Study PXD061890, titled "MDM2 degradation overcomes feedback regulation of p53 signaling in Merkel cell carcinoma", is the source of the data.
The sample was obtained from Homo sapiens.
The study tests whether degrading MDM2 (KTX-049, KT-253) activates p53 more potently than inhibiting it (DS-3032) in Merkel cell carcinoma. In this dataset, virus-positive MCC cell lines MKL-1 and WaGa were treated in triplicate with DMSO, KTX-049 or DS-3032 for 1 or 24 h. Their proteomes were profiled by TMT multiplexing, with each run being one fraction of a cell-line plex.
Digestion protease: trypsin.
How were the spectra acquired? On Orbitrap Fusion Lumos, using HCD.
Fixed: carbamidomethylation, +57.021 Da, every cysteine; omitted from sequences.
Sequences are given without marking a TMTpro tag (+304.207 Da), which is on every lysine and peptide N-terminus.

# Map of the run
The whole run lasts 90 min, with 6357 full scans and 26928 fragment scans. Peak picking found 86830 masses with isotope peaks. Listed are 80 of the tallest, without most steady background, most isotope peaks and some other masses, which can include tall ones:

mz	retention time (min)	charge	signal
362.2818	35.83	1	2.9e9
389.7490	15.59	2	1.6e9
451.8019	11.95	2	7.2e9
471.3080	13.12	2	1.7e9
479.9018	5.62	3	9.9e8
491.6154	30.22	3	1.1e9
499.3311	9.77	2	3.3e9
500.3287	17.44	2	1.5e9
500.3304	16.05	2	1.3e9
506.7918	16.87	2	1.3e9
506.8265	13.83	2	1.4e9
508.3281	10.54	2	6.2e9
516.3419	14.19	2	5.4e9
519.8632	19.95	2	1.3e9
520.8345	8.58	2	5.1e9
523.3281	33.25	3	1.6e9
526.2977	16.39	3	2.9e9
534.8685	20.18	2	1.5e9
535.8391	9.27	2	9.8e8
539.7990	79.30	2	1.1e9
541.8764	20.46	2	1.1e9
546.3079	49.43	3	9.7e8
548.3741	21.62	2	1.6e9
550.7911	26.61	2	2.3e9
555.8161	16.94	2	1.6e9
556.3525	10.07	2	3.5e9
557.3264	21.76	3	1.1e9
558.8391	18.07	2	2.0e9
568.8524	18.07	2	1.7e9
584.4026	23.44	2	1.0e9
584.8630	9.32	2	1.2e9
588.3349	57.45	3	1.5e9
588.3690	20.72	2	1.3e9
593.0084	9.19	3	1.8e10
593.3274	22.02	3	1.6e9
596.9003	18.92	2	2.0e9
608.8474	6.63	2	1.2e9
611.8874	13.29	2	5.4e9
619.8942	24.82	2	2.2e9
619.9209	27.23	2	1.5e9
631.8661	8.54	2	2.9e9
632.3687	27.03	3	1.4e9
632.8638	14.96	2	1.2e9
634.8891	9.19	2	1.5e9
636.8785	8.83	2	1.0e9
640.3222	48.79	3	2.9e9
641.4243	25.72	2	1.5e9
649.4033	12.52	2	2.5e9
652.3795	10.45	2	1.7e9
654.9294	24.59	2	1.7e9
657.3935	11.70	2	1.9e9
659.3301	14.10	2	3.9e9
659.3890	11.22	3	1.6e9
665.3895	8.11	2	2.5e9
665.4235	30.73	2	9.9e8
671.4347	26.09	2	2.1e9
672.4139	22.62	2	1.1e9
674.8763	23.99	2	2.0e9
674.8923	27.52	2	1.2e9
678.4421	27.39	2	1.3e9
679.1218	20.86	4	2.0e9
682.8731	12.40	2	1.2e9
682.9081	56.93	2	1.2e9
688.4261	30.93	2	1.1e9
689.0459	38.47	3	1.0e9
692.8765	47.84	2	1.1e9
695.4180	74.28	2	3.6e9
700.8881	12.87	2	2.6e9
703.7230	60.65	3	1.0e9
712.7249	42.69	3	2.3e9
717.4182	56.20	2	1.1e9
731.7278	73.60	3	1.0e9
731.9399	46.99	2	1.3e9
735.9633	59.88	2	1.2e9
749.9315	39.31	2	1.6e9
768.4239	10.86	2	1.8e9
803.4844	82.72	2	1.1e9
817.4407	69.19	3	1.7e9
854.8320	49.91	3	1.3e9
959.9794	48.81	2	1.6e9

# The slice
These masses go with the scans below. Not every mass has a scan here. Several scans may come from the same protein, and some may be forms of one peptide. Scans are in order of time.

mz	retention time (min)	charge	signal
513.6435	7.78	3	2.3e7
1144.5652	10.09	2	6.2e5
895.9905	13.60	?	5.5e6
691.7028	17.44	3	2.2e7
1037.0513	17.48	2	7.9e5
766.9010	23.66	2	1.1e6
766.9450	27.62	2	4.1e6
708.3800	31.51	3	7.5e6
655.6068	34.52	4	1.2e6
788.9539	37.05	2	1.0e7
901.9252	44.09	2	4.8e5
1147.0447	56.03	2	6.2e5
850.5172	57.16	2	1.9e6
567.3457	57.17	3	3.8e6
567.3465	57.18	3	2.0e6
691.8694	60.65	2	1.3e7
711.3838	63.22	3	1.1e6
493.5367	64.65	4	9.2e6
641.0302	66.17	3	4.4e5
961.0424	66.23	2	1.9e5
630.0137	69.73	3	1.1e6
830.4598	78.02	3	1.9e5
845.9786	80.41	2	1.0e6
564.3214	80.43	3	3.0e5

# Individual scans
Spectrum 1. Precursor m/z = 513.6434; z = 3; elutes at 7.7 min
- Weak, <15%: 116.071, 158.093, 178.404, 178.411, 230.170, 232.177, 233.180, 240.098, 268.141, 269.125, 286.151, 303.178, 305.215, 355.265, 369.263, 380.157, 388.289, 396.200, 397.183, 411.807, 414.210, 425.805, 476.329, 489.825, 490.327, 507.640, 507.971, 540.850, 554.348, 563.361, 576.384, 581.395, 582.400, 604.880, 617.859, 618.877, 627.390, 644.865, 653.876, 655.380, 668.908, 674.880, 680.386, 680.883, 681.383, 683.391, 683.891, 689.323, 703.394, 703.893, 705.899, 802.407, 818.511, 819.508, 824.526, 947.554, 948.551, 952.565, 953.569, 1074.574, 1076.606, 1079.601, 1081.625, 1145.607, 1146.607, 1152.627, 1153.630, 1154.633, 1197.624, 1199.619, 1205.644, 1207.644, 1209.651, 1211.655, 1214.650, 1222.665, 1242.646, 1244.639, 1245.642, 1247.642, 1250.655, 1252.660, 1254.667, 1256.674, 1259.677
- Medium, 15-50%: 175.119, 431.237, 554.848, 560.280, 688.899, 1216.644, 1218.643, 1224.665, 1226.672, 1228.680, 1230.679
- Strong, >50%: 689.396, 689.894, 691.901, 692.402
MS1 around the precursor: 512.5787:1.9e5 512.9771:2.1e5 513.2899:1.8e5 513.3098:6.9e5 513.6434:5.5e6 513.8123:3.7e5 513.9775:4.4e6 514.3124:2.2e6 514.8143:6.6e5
Explained peaks: {"y1": 175.119, "y2": 303.178, "y3": 431.237, "y4": 560.280, "y5": 689.323, "y6": 802.407, "y6^3": 268.141, "b1^2": 369.263, "b2^2": 425.805, "b3^2": 490.327, "b4^2": 554.848, "b5^2": 618.877, "y1-17": 158.093, "y2-17": 286.151, "y3-17": 414.210, "precursor-18^3": 507.640, "precursor-17^3": 507.971, "intact tag": 305.215}
Candidate sequences:
1. KLEEQQR - probable, 90%

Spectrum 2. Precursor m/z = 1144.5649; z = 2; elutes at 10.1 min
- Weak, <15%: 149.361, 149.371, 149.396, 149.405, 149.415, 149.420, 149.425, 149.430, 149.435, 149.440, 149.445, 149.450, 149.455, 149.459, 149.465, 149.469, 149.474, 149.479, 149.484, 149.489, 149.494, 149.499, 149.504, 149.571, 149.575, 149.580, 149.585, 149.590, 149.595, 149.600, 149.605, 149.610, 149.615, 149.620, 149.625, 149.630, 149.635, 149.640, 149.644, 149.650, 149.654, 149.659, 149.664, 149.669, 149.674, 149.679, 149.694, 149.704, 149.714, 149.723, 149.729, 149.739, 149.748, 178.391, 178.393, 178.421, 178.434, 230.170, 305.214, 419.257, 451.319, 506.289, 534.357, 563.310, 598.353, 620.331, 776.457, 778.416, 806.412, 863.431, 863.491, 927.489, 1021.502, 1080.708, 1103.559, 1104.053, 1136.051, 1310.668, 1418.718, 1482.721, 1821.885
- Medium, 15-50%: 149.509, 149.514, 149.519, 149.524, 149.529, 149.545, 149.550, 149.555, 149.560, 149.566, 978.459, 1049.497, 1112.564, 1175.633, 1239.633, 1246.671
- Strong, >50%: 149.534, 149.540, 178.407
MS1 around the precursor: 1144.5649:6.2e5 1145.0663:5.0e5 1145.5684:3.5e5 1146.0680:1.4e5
Explained peaks: {"y1": 451.319, "y2": 598.353, "y5": 927.489, "y8": 1239.633, "y9": 1310.668, "y11": 1482.721, "b1": 419.257, "b2": 506.289, "b3": 563.310, "b4": 620.331, "b5": 806.412, "b6": 863.431, "b7": 978.459, "b8": 1049.497, "y2-64": 534.357, "y4-64": 776.457, "y5-64": 863.491, "y8-64": 1175.633, "y9-64": 1246.671, "y11-64": 1418.718, "a5": 778.416, "a8": 1021.502, "precursor-64^2": 1112.564, "precursor-17^2": 1136.051, "intact tag": 305.214}
Candidate sequences:
1. NSGGWGDAPSQSNQM[+15.9949]K - probable, 90%

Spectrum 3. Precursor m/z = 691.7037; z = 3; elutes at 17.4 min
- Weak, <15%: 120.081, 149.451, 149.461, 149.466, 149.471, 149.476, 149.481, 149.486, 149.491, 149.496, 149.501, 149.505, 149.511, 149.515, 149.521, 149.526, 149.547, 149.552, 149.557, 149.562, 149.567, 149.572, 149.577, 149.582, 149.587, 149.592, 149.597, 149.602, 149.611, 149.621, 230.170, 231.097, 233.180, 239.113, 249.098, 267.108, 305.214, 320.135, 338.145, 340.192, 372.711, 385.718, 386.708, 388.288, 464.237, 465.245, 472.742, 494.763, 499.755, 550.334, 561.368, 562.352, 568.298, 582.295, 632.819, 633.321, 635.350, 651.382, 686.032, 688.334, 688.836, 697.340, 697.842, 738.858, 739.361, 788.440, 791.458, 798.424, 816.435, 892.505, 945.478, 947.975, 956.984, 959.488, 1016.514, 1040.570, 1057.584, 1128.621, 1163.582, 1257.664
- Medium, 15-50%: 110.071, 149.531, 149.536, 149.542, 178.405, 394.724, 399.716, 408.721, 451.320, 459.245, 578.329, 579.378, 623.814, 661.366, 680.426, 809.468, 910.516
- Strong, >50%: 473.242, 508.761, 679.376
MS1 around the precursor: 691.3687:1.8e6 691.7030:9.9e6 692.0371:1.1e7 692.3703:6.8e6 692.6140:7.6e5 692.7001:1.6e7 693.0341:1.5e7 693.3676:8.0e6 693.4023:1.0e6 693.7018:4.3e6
Explained peaks: {"y1": 451.320, "y2": 579.378, "y3": 680.426, "y4": 809.468, "y5": 910.516, "y6": 1057.584, "y7": 1128.621, "y8": 1257.664, "b1": 465.245, "b2": 578.329, "b3": 679.376, "b4": 816.435, "b4^2": 408.721, "b5": 945.478, "b5^2": 473.242, "b6": 1016.514, "b6^2": 508.761, "b7": 1163.582, "b7^2": 582.295, "b8^2": 632.819, "b9^2": 697.340, "y2-18": 561.368, "y2-17": 562.352, "y4-18": 791.458, "y5-18": 892.505, "b3-18": 661.366, "b4-18": 798.424, "b4-18^2": 399.716, "b5-18^2": 464.237, "b6-18^2": 499.755, "b8-18^2": 623.814, "b9-18^2": 688.334, "b10-18^2": 738.858, "a2": 550.334, "a3": 651.382, "a4": 788.440, "precursor-17^3": 686.032, "internal TE": 231.097, "internal TH": 239.113, "internal HE-18": 249.098, "internal HE": 267.108, "internal HEA-18": 320.135, "internal HEA": 338.145, "immonium H": 110.071, "immonium F": 120.081, "intact tag": 305.214, "b8^2 13C": 633.321, "b9-18^2 13C": 688.836, "b9^2 13C": 697.842, "b10-18^2 13C": 739.361}
Candidate sequences:
1. CLTHEAFTETQK - secure, 99%

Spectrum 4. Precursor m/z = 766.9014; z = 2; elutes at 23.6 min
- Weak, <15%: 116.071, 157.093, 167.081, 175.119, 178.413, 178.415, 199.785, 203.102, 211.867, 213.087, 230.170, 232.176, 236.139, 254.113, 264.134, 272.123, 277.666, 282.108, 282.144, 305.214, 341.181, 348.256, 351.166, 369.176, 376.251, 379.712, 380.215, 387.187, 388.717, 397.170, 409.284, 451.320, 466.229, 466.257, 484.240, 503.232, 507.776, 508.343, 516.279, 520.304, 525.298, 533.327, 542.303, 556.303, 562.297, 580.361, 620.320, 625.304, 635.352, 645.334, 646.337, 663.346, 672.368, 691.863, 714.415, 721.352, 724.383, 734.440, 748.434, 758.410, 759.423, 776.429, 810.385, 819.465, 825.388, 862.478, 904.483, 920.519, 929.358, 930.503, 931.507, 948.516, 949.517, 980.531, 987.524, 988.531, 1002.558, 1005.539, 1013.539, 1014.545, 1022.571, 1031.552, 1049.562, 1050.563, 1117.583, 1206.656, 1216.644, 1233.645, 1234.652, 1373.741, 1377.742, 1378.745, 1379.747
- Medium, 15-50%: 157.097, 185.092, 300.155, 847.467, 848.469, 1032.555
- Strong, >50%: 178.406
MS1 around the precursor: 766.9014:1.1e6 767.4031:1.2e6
Explained peaks: {"y1": 116.071, "y2": 203.102, "y3": 300.155, "y4": 387.187, "y5": 484.240, "b2": 562.297, "b3": 663.346, "b4": 776.429, "b5": 847.467, "b6": 948.516, "b7": 1049.562, "b9": 1233.645, "y2-18": 185.092, "y3-18": 282.144, "y4-18": 369.176, "y5-18": 466.229, "b3-18": 645.334, "b6-18": 930.503, "b7-18": 1031.552, "a3": 635.352, "a4": 748.434, "a6": 920.519, "internal SPS-18": 254.113, "internal SPS": 272.123, "intact tag": 305.214}
Candidate sequences:
1. PCTLATTPSPSP - secure, 99%

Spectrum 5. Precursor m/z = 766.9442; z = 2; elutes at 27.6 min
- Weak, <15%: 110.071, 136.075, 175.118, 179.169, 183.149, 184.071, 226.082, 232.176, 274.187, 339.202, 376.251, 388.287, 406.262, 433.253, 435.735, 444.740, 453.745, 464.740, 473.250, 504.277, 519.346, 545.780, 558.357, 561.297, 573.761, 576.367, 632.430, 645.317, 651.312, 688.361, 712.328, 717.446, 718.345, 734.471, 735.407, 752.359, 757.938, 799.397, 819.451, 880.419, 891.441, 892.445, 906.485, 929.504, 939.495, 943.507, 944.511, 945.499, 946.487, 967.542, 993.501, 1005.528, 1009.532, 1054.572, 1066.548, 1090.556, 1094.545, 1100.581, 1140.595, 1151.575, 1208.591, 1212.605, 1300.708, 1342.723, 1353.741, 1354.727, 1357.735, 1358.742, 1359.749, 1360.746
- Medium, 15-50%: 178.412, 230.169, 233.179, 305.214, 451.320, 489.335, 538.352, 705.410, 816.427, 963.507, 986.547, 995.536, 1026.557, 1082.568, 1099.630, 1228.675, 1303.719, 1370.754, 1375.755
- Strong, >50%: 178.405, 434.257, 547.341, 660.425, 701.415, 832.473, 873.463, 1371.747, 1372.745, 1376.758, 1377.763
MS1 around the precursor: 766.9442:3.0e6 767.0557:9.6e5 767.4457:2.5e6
Explained peaks: {"y1": 451.320, "y2": 538.352, "y3": 701.415, "y5": 873.463, "y6": 986.547, "y7": 1099.630, "b1": 434.257, "b2": 547.341, "b3": 660.425, "b4": 717.446, "b5": 832.473, "b6": 995.536, "b7": 1082.568, "a1": 406.262, "a2": 519.346, "a3": 632.430, "a6": 967.542, "a7": 1054.572, "precursor-18^2": 757.938, "immonium Y": 136.075, "intact tag": 305.214}
Candidate sequences:
1. ELIGDYSK - secure, 99%

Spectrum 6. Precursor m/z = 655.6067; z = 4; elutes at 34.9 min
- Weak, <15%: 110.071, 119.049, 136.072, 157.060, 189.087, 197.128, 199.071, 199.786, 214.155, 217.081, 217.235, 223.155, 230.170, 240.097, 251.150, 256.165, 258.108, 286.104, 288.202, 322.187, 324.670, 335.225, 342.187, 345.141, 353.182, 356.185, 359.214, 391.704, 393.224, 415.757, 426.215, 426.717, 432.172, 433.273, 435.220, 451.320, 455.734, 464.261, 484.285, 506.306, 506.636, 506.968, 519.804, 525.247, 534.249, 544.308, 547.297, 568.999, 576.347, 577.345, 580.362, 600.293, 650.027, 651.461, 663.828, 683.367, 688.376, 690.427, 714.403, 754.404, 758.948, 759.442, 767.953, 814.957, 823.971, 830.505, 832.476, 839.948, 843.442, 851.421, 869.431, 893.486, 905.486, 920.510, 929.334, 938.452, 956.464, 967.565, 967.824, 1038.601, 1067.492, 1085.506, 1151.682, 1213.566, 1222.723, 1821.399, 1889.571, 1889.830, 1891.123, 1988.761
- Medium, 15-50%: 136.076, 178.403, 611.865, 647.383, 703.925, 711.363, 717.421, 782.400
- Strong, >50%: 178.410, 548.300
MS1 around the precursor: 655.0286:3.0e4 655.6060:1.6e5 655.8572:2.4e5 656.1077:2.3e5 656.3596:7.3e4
Explained peaks: {"y1": 451.320, "y2": 580.362, "y3": 717.421, "y3^2": 359.214, "y4": 830.505, "y4^2": 415.757, "y5": 967.565, "y5^2": 484.285, "y6": 1038.601, "y6^2": 519.804, "y7": 1151.682, "y7^2": 576.347, "y8": 1222.723, "y8^2": 611.865, "y9^2": 647.383, "y10^2": 703.925, "y11^2": 767.953, "y12^2": 832.476, "b1": 433.273, "b2": 548.300, "b3": 711.363, "b4": 782.400, "b5": 869.431, "b6": 956.464, "b7": 1085.506, "b8": 1213.566, "y11-18^2": 758.948, "y11-17^2": 759.442, "b5-18": 851.421, "b6-18": 938.452, "b7-18": 1067.492, "a3": 683.367, "a4": 754.404, "internal SE-28": 189.087, "internal SE-18": 199.071, "internal SE": 217.081, "internal HL-28": 223.155, "internal EQ-18": 240.097, "internal HL": 251.150, "internal LAA": 256.165, "internal EQ": 258.108, "internal IAH": 322.187, "internal SEQ": 345.141, "internal AIAH": 393.224, "internal SSEQ": 432.172, "immonium H": 110.071, "immonium Y": 136.076}
Candidate sequences:
1. QDYASSEQLAAIAHLHEK - secure, 99%

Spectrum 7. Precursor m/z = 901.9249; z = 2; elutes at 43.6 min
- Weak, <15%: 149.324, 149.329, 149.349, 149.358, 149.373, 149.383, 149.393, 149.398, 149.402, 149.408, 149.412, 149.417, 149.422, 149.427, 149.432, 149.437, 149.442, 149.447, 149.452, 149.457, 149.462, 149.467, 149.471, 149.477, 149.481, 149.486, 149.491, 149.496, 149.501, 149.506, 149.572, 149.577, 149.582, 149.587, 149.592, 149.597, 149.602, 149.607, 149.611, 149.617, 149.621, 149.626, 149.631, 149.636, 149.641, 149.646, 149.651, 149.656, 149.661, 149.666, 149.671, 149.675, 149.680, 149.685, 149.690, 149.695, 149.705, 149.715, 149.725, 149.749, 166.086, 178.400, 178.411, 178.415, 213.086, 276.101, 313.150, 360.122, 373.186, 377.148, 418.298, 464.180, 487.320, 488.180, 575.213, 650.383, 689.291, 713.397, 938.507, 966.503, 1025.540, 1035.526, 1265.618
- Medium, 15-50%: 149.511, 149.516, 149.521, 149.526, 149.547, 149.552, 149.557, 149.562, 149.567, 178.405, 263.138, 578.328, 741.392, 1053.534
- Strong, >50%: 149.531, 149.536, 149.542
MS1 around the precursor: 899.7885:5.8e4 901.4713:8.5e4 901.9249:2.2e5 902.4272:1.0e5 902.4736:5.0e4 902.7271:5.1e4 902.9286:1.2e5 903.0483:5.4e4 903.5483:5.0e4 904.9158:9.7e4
Explained peaks: {"y1": 166.086, "y2": 263.138, "b1": 418.298, "b2": 578.328, "b3": 741.392, "b5": 966.503, "b6": 1053.534, "b8": 1265.618, "y3-18": 373.186, "b6-18": 1035.526, "a3": 713.397, "a5": 938.507, "a6": 1025.540}
Candidate sequences:
1. LCYPQSPDM[+15.9949]QPF - probable, 85%
2. something unlisted - outside chance, 15%

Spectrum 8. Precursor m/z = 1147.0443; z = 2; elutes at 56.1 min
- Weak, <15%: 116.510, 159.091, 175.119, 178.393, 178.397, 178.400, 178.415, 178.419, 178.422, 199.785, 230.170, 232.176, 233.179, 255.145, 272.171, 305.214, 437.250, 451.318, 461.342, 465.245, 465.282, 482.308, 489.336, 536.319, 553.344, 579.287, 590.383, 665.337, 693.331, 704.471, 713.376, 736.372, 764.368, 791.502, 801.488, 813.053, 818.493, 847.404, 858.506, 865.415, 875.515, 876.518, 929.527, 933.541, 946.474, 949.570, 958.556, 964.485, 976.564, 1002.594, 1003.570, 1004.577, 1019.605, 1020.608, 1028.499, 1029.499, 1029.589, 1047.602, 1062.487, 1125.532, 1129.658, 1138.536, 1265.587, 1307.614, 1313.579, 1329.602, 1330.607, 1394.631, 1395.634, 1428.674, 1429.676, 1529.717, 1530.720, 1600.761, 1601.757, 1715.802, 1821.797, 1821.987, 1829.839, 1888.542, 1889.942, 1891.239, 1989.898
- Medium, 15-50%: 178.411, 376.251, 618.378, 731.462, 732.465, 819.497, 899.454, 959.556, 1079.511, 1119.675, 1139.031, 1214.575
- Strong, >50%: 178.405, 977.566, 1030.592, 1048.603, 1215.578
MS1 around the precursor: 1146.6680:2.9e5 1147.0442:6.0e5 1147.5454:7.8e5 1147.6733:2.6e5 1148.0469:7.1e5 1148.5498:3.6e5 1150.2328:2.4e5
Explained peaks: {"y1": 175.119, "y2": 272.171, "y4": 482.308, "y5": 553.344, "y6": 713.376, "y7": 899.454, "y8": 1028.499, "y9": 1214.575, "y10": 1329.602, "y11": 1428.674, "y12": 1529.717, "y13": 1600.761, "b1": 465.245, "b2": 579.287, "b3": 693.331, "b4": 764.368, "b5": 865.415, "b6": 964.485, "b7": 1079.511, "b8": 1265.587, "b9": 1394.631, "y2-17": 255.145, "y4-17": 465.282, "y5-17": 536.319, "b5-18": 847.404, "b6-18": 946.474, "b7-17": 1062.487, "a1": 437.250, "a3": 665.337, "a4": 736.372, "precursor-17^2": 1138.536, "immonium W": 159.091, "intact tag": 305.214, "y8 13C": 1029.499, "y10 13C": 1330.607, "b9 13C": 1395.634}
Candidate sequences:
1. CNNATVDWEWCAPLPR - secure, 99%

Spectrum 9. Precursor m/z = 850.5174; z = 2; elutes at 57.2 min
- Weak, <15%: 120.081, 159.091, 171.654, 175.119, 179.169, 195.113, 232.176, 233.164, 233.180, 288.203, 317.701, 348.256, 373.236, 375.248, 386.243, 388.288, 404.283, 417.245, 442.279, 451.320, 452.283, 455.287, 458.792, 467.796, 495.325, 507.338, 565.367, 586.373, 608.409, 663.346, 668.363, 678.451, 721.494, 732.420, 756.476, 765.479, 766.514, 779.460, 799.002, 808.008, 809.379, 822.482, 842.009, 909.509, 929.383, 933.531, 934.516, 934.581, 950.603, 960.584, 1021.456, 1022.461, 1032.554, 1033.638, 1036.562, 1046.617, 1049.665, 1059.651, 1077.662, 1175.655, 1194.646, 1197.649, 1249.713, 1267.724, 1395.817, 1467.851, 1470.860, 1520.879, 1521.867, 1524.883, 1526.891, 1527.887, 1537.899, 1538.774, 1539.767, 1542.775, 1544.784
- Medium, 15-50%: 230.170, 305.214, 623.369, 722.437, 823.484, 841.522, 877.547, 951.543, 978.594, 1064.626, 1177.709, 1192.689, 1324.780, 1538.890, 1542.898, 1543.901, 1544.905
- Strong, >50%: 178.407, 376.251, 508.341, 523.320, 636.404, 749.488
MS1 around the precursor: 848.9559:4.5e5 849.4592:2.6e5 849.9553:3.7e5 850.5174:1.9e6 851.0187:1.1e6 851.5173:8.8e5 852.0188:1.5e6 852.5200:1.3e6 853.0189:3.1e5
Explained peaks: {"y1": 451.320, "y2": 508.341, "y3": 623.369, "y4": 722.437, "y5": 823.484, "y6": 951.543, "y7": 1064.626, "y8": 1177.709, "y9": 1324.780, "b1": 376.251, "b2": 523.320, "b3": 636.404, "b4": 749.488, "b5": 877.547, "b6": 978.594, "b7": 1077.662, "b8": 1192.689, "b9": 1249.713, "y6-18": 933.531, "y6-17": 934.516, "y7-18": 1046.617, "b6-18": 960.584, "b7-18": 1059.651, "b8-17": 1175.655, "a1": 348.256, "a2": 495.325, "a3": 608.409, "a4": 721.494, "a6": 950.603, "a7": 1049.665, "precursor-17^2": 842.009, "immonium F": 120.081, "intact tag": 305.214}
Candidate sequences:
1. AFLLQTVDGK - secure, 99%

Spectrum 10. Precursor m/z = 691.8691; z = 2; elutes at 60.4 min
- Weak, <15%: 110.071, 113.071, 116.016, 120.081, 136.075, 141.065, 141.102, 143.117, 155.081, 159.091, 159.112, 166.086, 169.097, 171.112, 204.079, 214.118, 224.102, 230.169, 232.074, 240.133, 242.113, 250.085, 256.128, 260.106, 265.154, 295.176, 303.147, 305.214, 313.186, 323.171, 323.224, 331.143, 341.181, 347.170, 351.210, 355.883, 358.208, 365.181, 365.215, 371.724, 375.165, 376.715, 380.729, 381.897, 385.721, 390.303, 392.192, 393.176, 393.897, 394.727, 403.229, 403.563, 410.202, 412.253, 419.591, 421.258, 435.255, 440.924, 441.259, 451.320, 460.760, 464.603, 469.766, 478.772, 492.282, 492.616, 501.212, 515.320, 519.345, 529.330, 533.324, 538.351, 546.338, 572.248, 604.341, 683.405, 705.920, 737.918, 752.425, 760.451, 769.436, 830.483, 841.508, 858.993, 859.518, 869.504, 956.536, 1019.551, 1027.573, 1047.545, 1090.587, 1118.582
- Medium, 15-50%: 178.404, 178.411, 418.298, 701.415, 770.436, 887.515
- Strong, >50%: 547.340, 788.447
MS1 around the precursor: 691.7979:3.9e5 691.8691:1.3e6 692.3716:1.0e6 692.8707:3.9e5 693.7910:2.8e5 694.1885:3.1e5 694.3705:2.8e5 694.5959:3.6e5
Explained peaks: {"y1": 166.086, "y2": 265.154, "b1": 418.298, "b2": 547.340, "b4": 701.415, "b5": 788.447, "b6": 887.515, "b7": 1047.545, "b8": 1118.582, "b2-18": 529.330, "b4-18": 683.405, "b5-18": 770.436, "b6-18": 869.504, "a1": 390.303, "a2": 519.345, "a5": 760.451, "a6": 859.518, "a7": 1019.551, "a8": 1090.587, "internal AV-28": 143.117, "internal PG": 155.081, "internal AV": 171.112, "internal CA-28": 204.079, "internal PGS-18": 224.102, "internal CA": 232.074, "internal PGS": 242.113, "internal VC": 260.106, "internal VCA": 331.143, "internal PGSV": 341.181, "internal PGSVC": 501.212, "internal PGSVCA": 572.248, "immonium F": 120.081, "intact tag": 305.214}
Candidate sequences:
1. LEPGSVCAVF - secure, 99%

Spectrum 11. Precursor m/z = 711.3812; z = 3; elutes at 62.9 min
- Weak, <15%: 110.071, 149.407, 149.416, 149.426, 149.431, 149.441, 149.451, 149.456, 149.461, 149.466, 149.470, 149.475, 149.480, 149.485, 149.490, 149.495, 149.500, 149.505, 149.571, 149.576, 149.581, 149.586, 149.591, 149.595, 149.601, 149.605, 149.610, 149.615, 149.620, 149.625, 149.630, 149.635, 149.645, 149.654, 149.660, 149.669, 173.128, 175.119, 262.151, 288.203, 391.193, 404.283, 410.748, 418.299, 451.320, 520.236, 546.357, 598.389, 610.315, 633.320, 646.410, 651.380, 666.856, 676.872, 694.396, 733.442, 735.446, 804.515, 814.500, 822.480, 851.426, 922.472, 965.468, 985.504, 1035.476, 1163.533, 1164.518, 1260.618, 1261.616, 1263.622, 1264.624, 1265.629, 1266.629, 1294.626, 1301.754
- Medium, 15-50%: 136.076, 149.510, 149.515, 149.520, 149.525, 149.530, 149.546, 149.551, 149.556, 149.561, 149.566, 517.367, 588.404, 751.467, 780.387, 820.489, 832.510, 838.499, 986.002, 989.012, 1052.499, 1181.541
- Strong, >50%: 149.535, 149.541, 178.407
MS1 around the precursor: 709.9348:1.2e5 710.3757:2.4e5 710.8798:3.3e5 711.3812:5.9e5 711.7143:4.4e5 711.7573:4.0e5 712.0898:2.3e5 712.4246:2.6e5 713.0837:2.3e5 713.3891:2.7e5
Explained peaks: {"y1": 175.119, "y2": 262.151, "y3": 391.193, "y4": 520.236, "y5": 633.320, "y6": 780.387, "y7": 851.426, "y8": 965.468, "y9": 1052.499, "y10": 1181.541, "y11": 1294.626, "b1": 404.283, "b2": 517.367, "b3": 588.404, "b4": 751.467, "b5": 838.499, "y9-17": 1035.476, "y10-18": 1163.533, "y10-17": 1164.518, "b5-18": 820.489, "immonium Y": 136.076}
Candidate sequences:
1. VLAYSIESNAFIEESR - secure, 99%

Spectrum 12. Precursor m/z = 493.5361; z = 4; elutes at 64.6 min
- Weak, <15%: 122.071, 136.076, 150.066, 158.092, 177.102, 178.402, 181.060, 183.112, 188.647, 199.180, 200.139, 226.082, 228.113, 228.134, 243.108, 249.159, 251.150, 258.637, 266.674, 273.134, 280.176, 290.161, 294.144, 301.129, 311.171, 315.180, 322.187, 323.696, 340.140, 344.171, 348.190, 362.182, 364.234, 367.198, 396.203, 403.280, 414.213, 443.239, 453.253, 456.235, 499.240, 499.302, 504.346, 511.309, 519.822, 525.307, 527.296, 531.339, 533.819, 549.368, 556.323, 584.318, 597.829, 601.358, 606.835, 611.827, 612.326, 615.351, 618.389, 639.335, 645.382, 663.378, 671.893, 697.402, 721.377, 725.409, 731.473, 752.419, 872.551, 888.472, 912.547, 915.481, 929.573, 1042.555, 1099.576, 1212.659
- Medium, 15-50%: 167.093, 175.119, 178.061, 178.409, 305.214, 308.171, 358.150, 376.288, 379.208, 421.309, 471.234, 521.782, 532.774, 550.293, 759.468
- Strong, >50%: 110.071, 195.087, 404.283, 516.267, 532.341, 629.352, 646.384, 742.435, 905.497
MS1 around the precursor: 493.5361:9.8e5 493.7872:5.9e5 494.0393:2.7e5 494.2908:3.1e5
Explained peaks: {"y1": 175.119, "y2": 322.187, "y3": 379.208, "y4": 516.267, "y4^2": 258.637, "y5": 629.352, "y5^2": 315.180, "y6": 742.435, "y7": 905.497, "y7^2": 453.253, "y8": 1042.555, "y8^2": 521.782, "y8^3": 348.190, "y9": 1099.576, "y9^2": 550.293, "y9^3": 367.198, "y10": 1212.659, "y10^2": 606.835, "y11^2": 663.378, "b1": 404.283, "b2": 532.341, "b3": 646.384, "b4": 759.468, "b5": 872.551, "b6": 929.573, "b7^2": 533.819, "b8^2": 615.351, "b9^2": 671.893, "y1-17": 158.092, "y3-17": 362.182, "y4-17": 499.240, "y5-17": 612.326, "y6-17": 725.409, "y7-17": 888.472, "b6-17": 912.547, "b7-17^2": 525.307, "a1": 376.288, "a2": 504.346, "a3": 618.389, "a4": 731.473, "internal GH-28": 167.093, "internal GH": 195.087, "internal NL-28": 200.139, "internal NL": 228.134, "internal QN": 243.108, "internal IH": 251.150, "internal HY-28": 273.134, "internal HY": 301.129, "internal LGH": 308.171, "internal GHY": 358.150, "internal LIH": 364.234, "internal HYL": 414.213, "internal LGHY": 471.234, "internal HYLI": 527.296, "immonium H": 110.071, "immonium Y": 136.076, "intact tag": 305.214}
Candidate sequences:
1. VQNLLGHYLIHGFR - secure, 99%

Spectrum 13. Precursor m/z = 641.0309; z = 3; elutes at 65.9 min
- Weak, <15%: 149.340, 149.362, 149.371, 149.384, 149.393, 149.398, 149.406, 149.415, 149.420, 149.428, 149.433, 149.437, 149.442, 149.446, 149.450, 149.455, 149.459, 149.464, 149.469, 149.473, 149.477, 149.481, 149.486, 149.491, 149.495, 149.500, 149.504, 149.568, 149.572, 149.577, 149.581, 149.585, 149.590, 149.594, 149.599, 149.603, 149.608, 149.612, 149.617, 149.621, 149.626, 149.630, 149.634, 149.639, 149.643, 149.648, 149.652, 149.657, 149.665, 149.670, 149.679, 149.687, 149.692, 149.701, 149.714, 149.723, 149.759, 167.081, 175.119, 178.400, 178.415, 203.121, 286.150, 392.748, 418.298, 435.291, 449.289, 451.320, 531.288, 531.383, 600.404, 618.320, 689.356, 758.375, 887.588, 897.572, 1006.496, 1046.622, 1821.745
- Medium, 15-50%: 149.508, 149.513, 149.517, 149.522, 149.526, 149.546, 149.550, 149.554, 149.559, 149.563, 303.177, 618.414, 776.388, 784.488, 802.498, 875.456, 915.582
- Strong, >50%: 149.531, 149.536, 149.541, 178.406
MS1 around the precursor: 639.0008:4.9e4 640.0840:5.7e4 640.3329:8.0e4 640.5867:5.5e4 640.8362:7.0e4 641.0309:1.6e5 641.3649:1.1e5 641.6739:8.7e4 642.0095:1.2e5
Explained peaks: {"y1": 175.119, "y2": 303.177, "y4": 531.288, "y5": 618.320, "y6": 689.356, "y7": 776.388, "y8": 875.456, "y9": 1006.496, "b1": 418.298, "b2": 531.383, "b3": 618.414, "b5": 802.498, "b6": 915.582, "b7": 1046.622, "y2-17": 286.150, "y7-18": 758.375, "b3-18": 600.404, "b5-18": 784.488, "b6-18": 897.572, "a6": 887.588}
Candidate sequences:
1. ILSPSIMVSASIDQR - secure, 99%

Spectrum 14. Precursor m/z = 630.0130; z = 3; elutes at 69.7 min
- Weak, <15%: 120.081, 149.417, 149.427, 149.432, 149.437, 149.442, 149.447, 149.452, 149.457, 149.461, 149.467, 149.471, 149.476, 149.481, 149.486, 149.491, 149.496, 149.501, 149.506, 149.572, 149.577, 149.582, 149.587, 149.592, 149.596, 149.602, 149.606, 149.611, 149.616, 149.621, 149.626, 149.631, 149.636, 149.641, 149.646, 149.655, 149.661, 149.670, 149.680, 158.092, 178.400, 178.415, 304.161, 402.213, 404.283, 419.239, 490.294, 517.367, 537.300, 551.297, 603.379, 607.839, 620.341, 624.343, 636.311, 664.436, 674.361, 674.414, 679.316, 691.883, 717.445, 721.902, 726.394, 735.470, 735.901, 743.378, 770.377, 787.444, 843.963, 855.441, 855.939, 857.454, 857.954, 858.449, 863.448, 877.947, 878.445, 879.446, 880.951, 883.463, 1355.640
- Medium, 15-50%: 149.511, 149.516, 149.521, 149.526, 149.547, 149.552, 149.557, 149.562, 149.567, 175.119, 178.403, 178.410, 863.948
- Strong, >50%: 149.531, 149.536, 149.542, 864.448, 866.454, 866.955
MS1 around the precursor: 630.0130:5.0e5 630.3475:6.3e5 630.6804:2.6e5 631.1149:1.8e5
Explained peaks: no ion series assigned
Candidate sequences: none found

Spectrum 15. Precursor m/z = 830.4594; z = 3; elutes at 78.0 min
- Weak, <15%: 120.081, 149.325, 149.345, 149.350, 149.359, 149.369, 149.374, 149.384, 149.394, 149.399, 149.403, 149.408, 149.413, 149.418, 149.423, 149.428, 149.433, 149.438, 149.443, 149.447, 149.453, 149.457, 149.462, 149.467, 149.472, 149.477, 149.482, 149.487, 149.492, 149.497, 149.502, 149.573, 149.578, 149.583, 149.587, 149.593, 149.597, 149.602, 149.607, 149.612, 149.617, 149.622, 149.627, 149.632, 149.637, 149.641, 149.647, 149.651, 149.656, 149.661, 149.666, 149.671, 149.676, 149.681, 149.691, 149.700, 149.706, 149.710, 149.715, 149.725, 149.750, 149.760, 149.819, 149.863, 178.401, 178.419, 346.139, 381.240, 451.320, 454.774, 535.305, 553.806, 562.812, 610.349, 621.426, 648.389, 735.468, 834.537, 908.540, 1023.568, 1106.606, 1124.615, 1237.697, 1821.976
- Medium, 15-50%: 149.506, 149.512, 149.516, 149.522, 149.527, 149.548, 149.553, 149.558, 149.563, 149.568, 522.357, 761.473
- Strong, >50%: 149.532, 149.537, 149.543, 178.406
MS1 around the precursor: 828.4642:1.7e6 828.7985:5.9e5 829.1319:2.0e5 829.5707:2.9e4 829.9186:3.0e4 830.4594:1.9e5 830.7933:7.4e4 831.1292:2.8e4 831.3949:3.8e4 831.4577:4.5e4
Explained peaks: {"y1": 451.320, "y2": 522.357, "y3": 621.426, "y4": 735.468, "y5": 834.537, "b2": 535.305, "b3": 648.389, "b4": 761.473, "b5": 908.540, "b6": 1023.568, "b7": 1124.615, "b8": 1237.697, "b7-18": 1106.606, "immonium F": 120.081}
Candidate sequences:
1. TELLFDTIDSSEVNVAK - probable, 90%

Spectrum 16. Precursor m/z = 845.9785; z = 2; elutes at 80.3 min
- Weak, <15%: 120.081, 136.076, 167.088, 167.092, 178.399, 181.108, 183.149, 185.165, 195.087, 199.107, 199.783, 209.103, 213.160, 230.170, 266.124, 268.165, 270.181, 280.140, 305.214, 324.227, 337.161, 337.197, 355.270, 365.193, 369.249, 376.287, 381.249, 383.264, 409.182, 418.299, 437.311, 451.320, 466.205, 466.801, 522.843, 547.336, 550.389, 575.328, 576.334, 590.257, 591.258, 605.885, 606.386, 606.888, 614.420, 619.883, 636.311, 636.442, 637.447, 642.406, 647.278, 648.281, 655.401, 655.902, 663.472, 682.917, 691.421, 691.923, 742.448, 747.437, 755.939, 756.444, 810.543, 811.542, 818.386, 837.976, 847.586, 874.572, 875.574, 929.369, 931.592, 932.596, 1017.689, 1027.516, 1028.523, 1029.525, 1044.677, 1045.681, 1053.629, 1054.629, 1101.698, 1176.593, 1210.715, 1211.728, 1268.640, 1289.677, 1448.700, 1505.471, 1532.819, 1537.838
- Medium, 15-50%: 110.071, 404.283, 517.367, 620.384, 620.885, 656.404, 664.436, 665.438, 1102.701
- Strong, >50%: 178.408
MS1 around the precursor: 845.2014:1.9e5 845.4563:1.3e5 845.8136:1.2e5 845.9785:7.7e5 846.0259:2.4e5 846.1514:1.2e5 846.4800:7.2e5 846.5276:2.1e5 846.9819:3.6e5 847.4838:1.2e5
Explained peaks: {"y5": 590.257, "y6": 647.278, "y10": 1027.516, "b1": 404.283, "b2": 517.367, "b3": 664.436, "b5": 874.572, "b6": 931.592, "b7": 1044.677, "b8": 1101.698, "b9^2": 619.883, "b10^2": 655.401, "a1": 376.287, "a3": 636.442, "internal GHA": 266.124, "internal PLG": 268.165, "internal HAA": 280.140, "internal GHAA": 337.161, "internal GLGH": 365.193, "internal PLGL": 381.249, "internal HAAE": 409.182, "internal PLGLGH": 575.328, "immonium H": 110.071, "immonium F": 120.081, "immonium Y": 136.076, "intact tag": 305.214}
Candidate sequences:
1. VLFPLGLGHAAEY - secure, 99%

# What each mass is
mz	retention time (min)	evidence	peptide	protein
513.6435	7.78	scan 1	KLEEQQR	NUCB1 (or a close relative)
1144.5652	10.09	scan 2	NSGGWGDAPSQSNQM[+15.9949]K	TNRC6B
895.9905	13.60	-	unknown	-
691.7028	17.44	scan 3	CLTHEAFTETQK	SAMD4B
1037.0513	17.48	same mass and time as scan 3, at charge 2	CLTHEAFTETQK	SAMD4B
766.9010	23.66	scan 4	PCTLATTPSPSP	CPNE6
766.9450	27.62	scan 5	ELIGDYSK	CDC25B
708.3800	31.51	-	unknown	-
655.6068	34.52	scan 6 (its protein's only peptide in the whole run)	QDYASSEQLAAIAHLHEK	ANKEF1 (rests on one peptide)
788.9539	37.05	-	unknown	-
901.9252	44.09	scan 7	LCYPQSPDM[+15.9949]QPF	NCOA1 (or a close relative)
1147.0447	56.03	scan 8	CNNATVDWEWCAPLPR	KBTBD4
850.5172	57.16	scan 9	AFLLQTVDGK	CDC25B
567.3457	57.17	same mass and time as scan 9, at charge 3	AFLLQTVDGK	CDC25B
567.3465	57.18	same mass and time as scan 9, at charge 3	AFLLQTVDGK	CDC25B
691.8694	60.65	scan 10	LEPGSVCAVF	ADH5
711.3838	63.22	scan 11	VLAYSIESNAFIEESR	SAMD4B
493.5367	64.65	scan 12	VQNLLGHYLIHGFR	WDR6
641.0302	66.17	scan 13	ILSPSIMVSASIDQR	WDR6
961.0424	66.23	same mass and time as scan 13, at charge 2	ILSPSIMVSASIDQR	WDR6
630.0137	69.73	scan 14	unknown	-
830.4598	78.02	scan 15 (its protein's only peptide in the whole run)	TELLFDTIDSSEVNVAK	FASTKD1 (rests on one peptide)
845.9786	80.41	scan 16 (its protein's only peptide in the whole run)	VLFPLGLGHAAEY	COQ6 (rests on one peptide)
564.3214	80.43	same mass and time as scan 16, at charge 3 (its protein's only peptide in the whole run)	VLFPLGLGHAAEY	COQ6 (rests on one peptide)

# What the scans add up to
- Scans 3 and 11: 2 peptides of Protein Smaug homolog 2 (SAMD4B, Q5PRF9). These scans cover residues 108-123 and 506-517 of its 694 residues.
- Scans 5 and 9: 2 peptides of M-phase inducer phosphatase 2 (CDC25B, P30305). These scans cover residues 391-408 of its 580 residues.
- Scans 12 and 13: 2 peptides of tRNA (34-2'-O)-methyltransferase regulator WDR6 (WDR6, Q9NNW5). These scans cover residues 56-69 and 1053-1067 of its 1121 residues.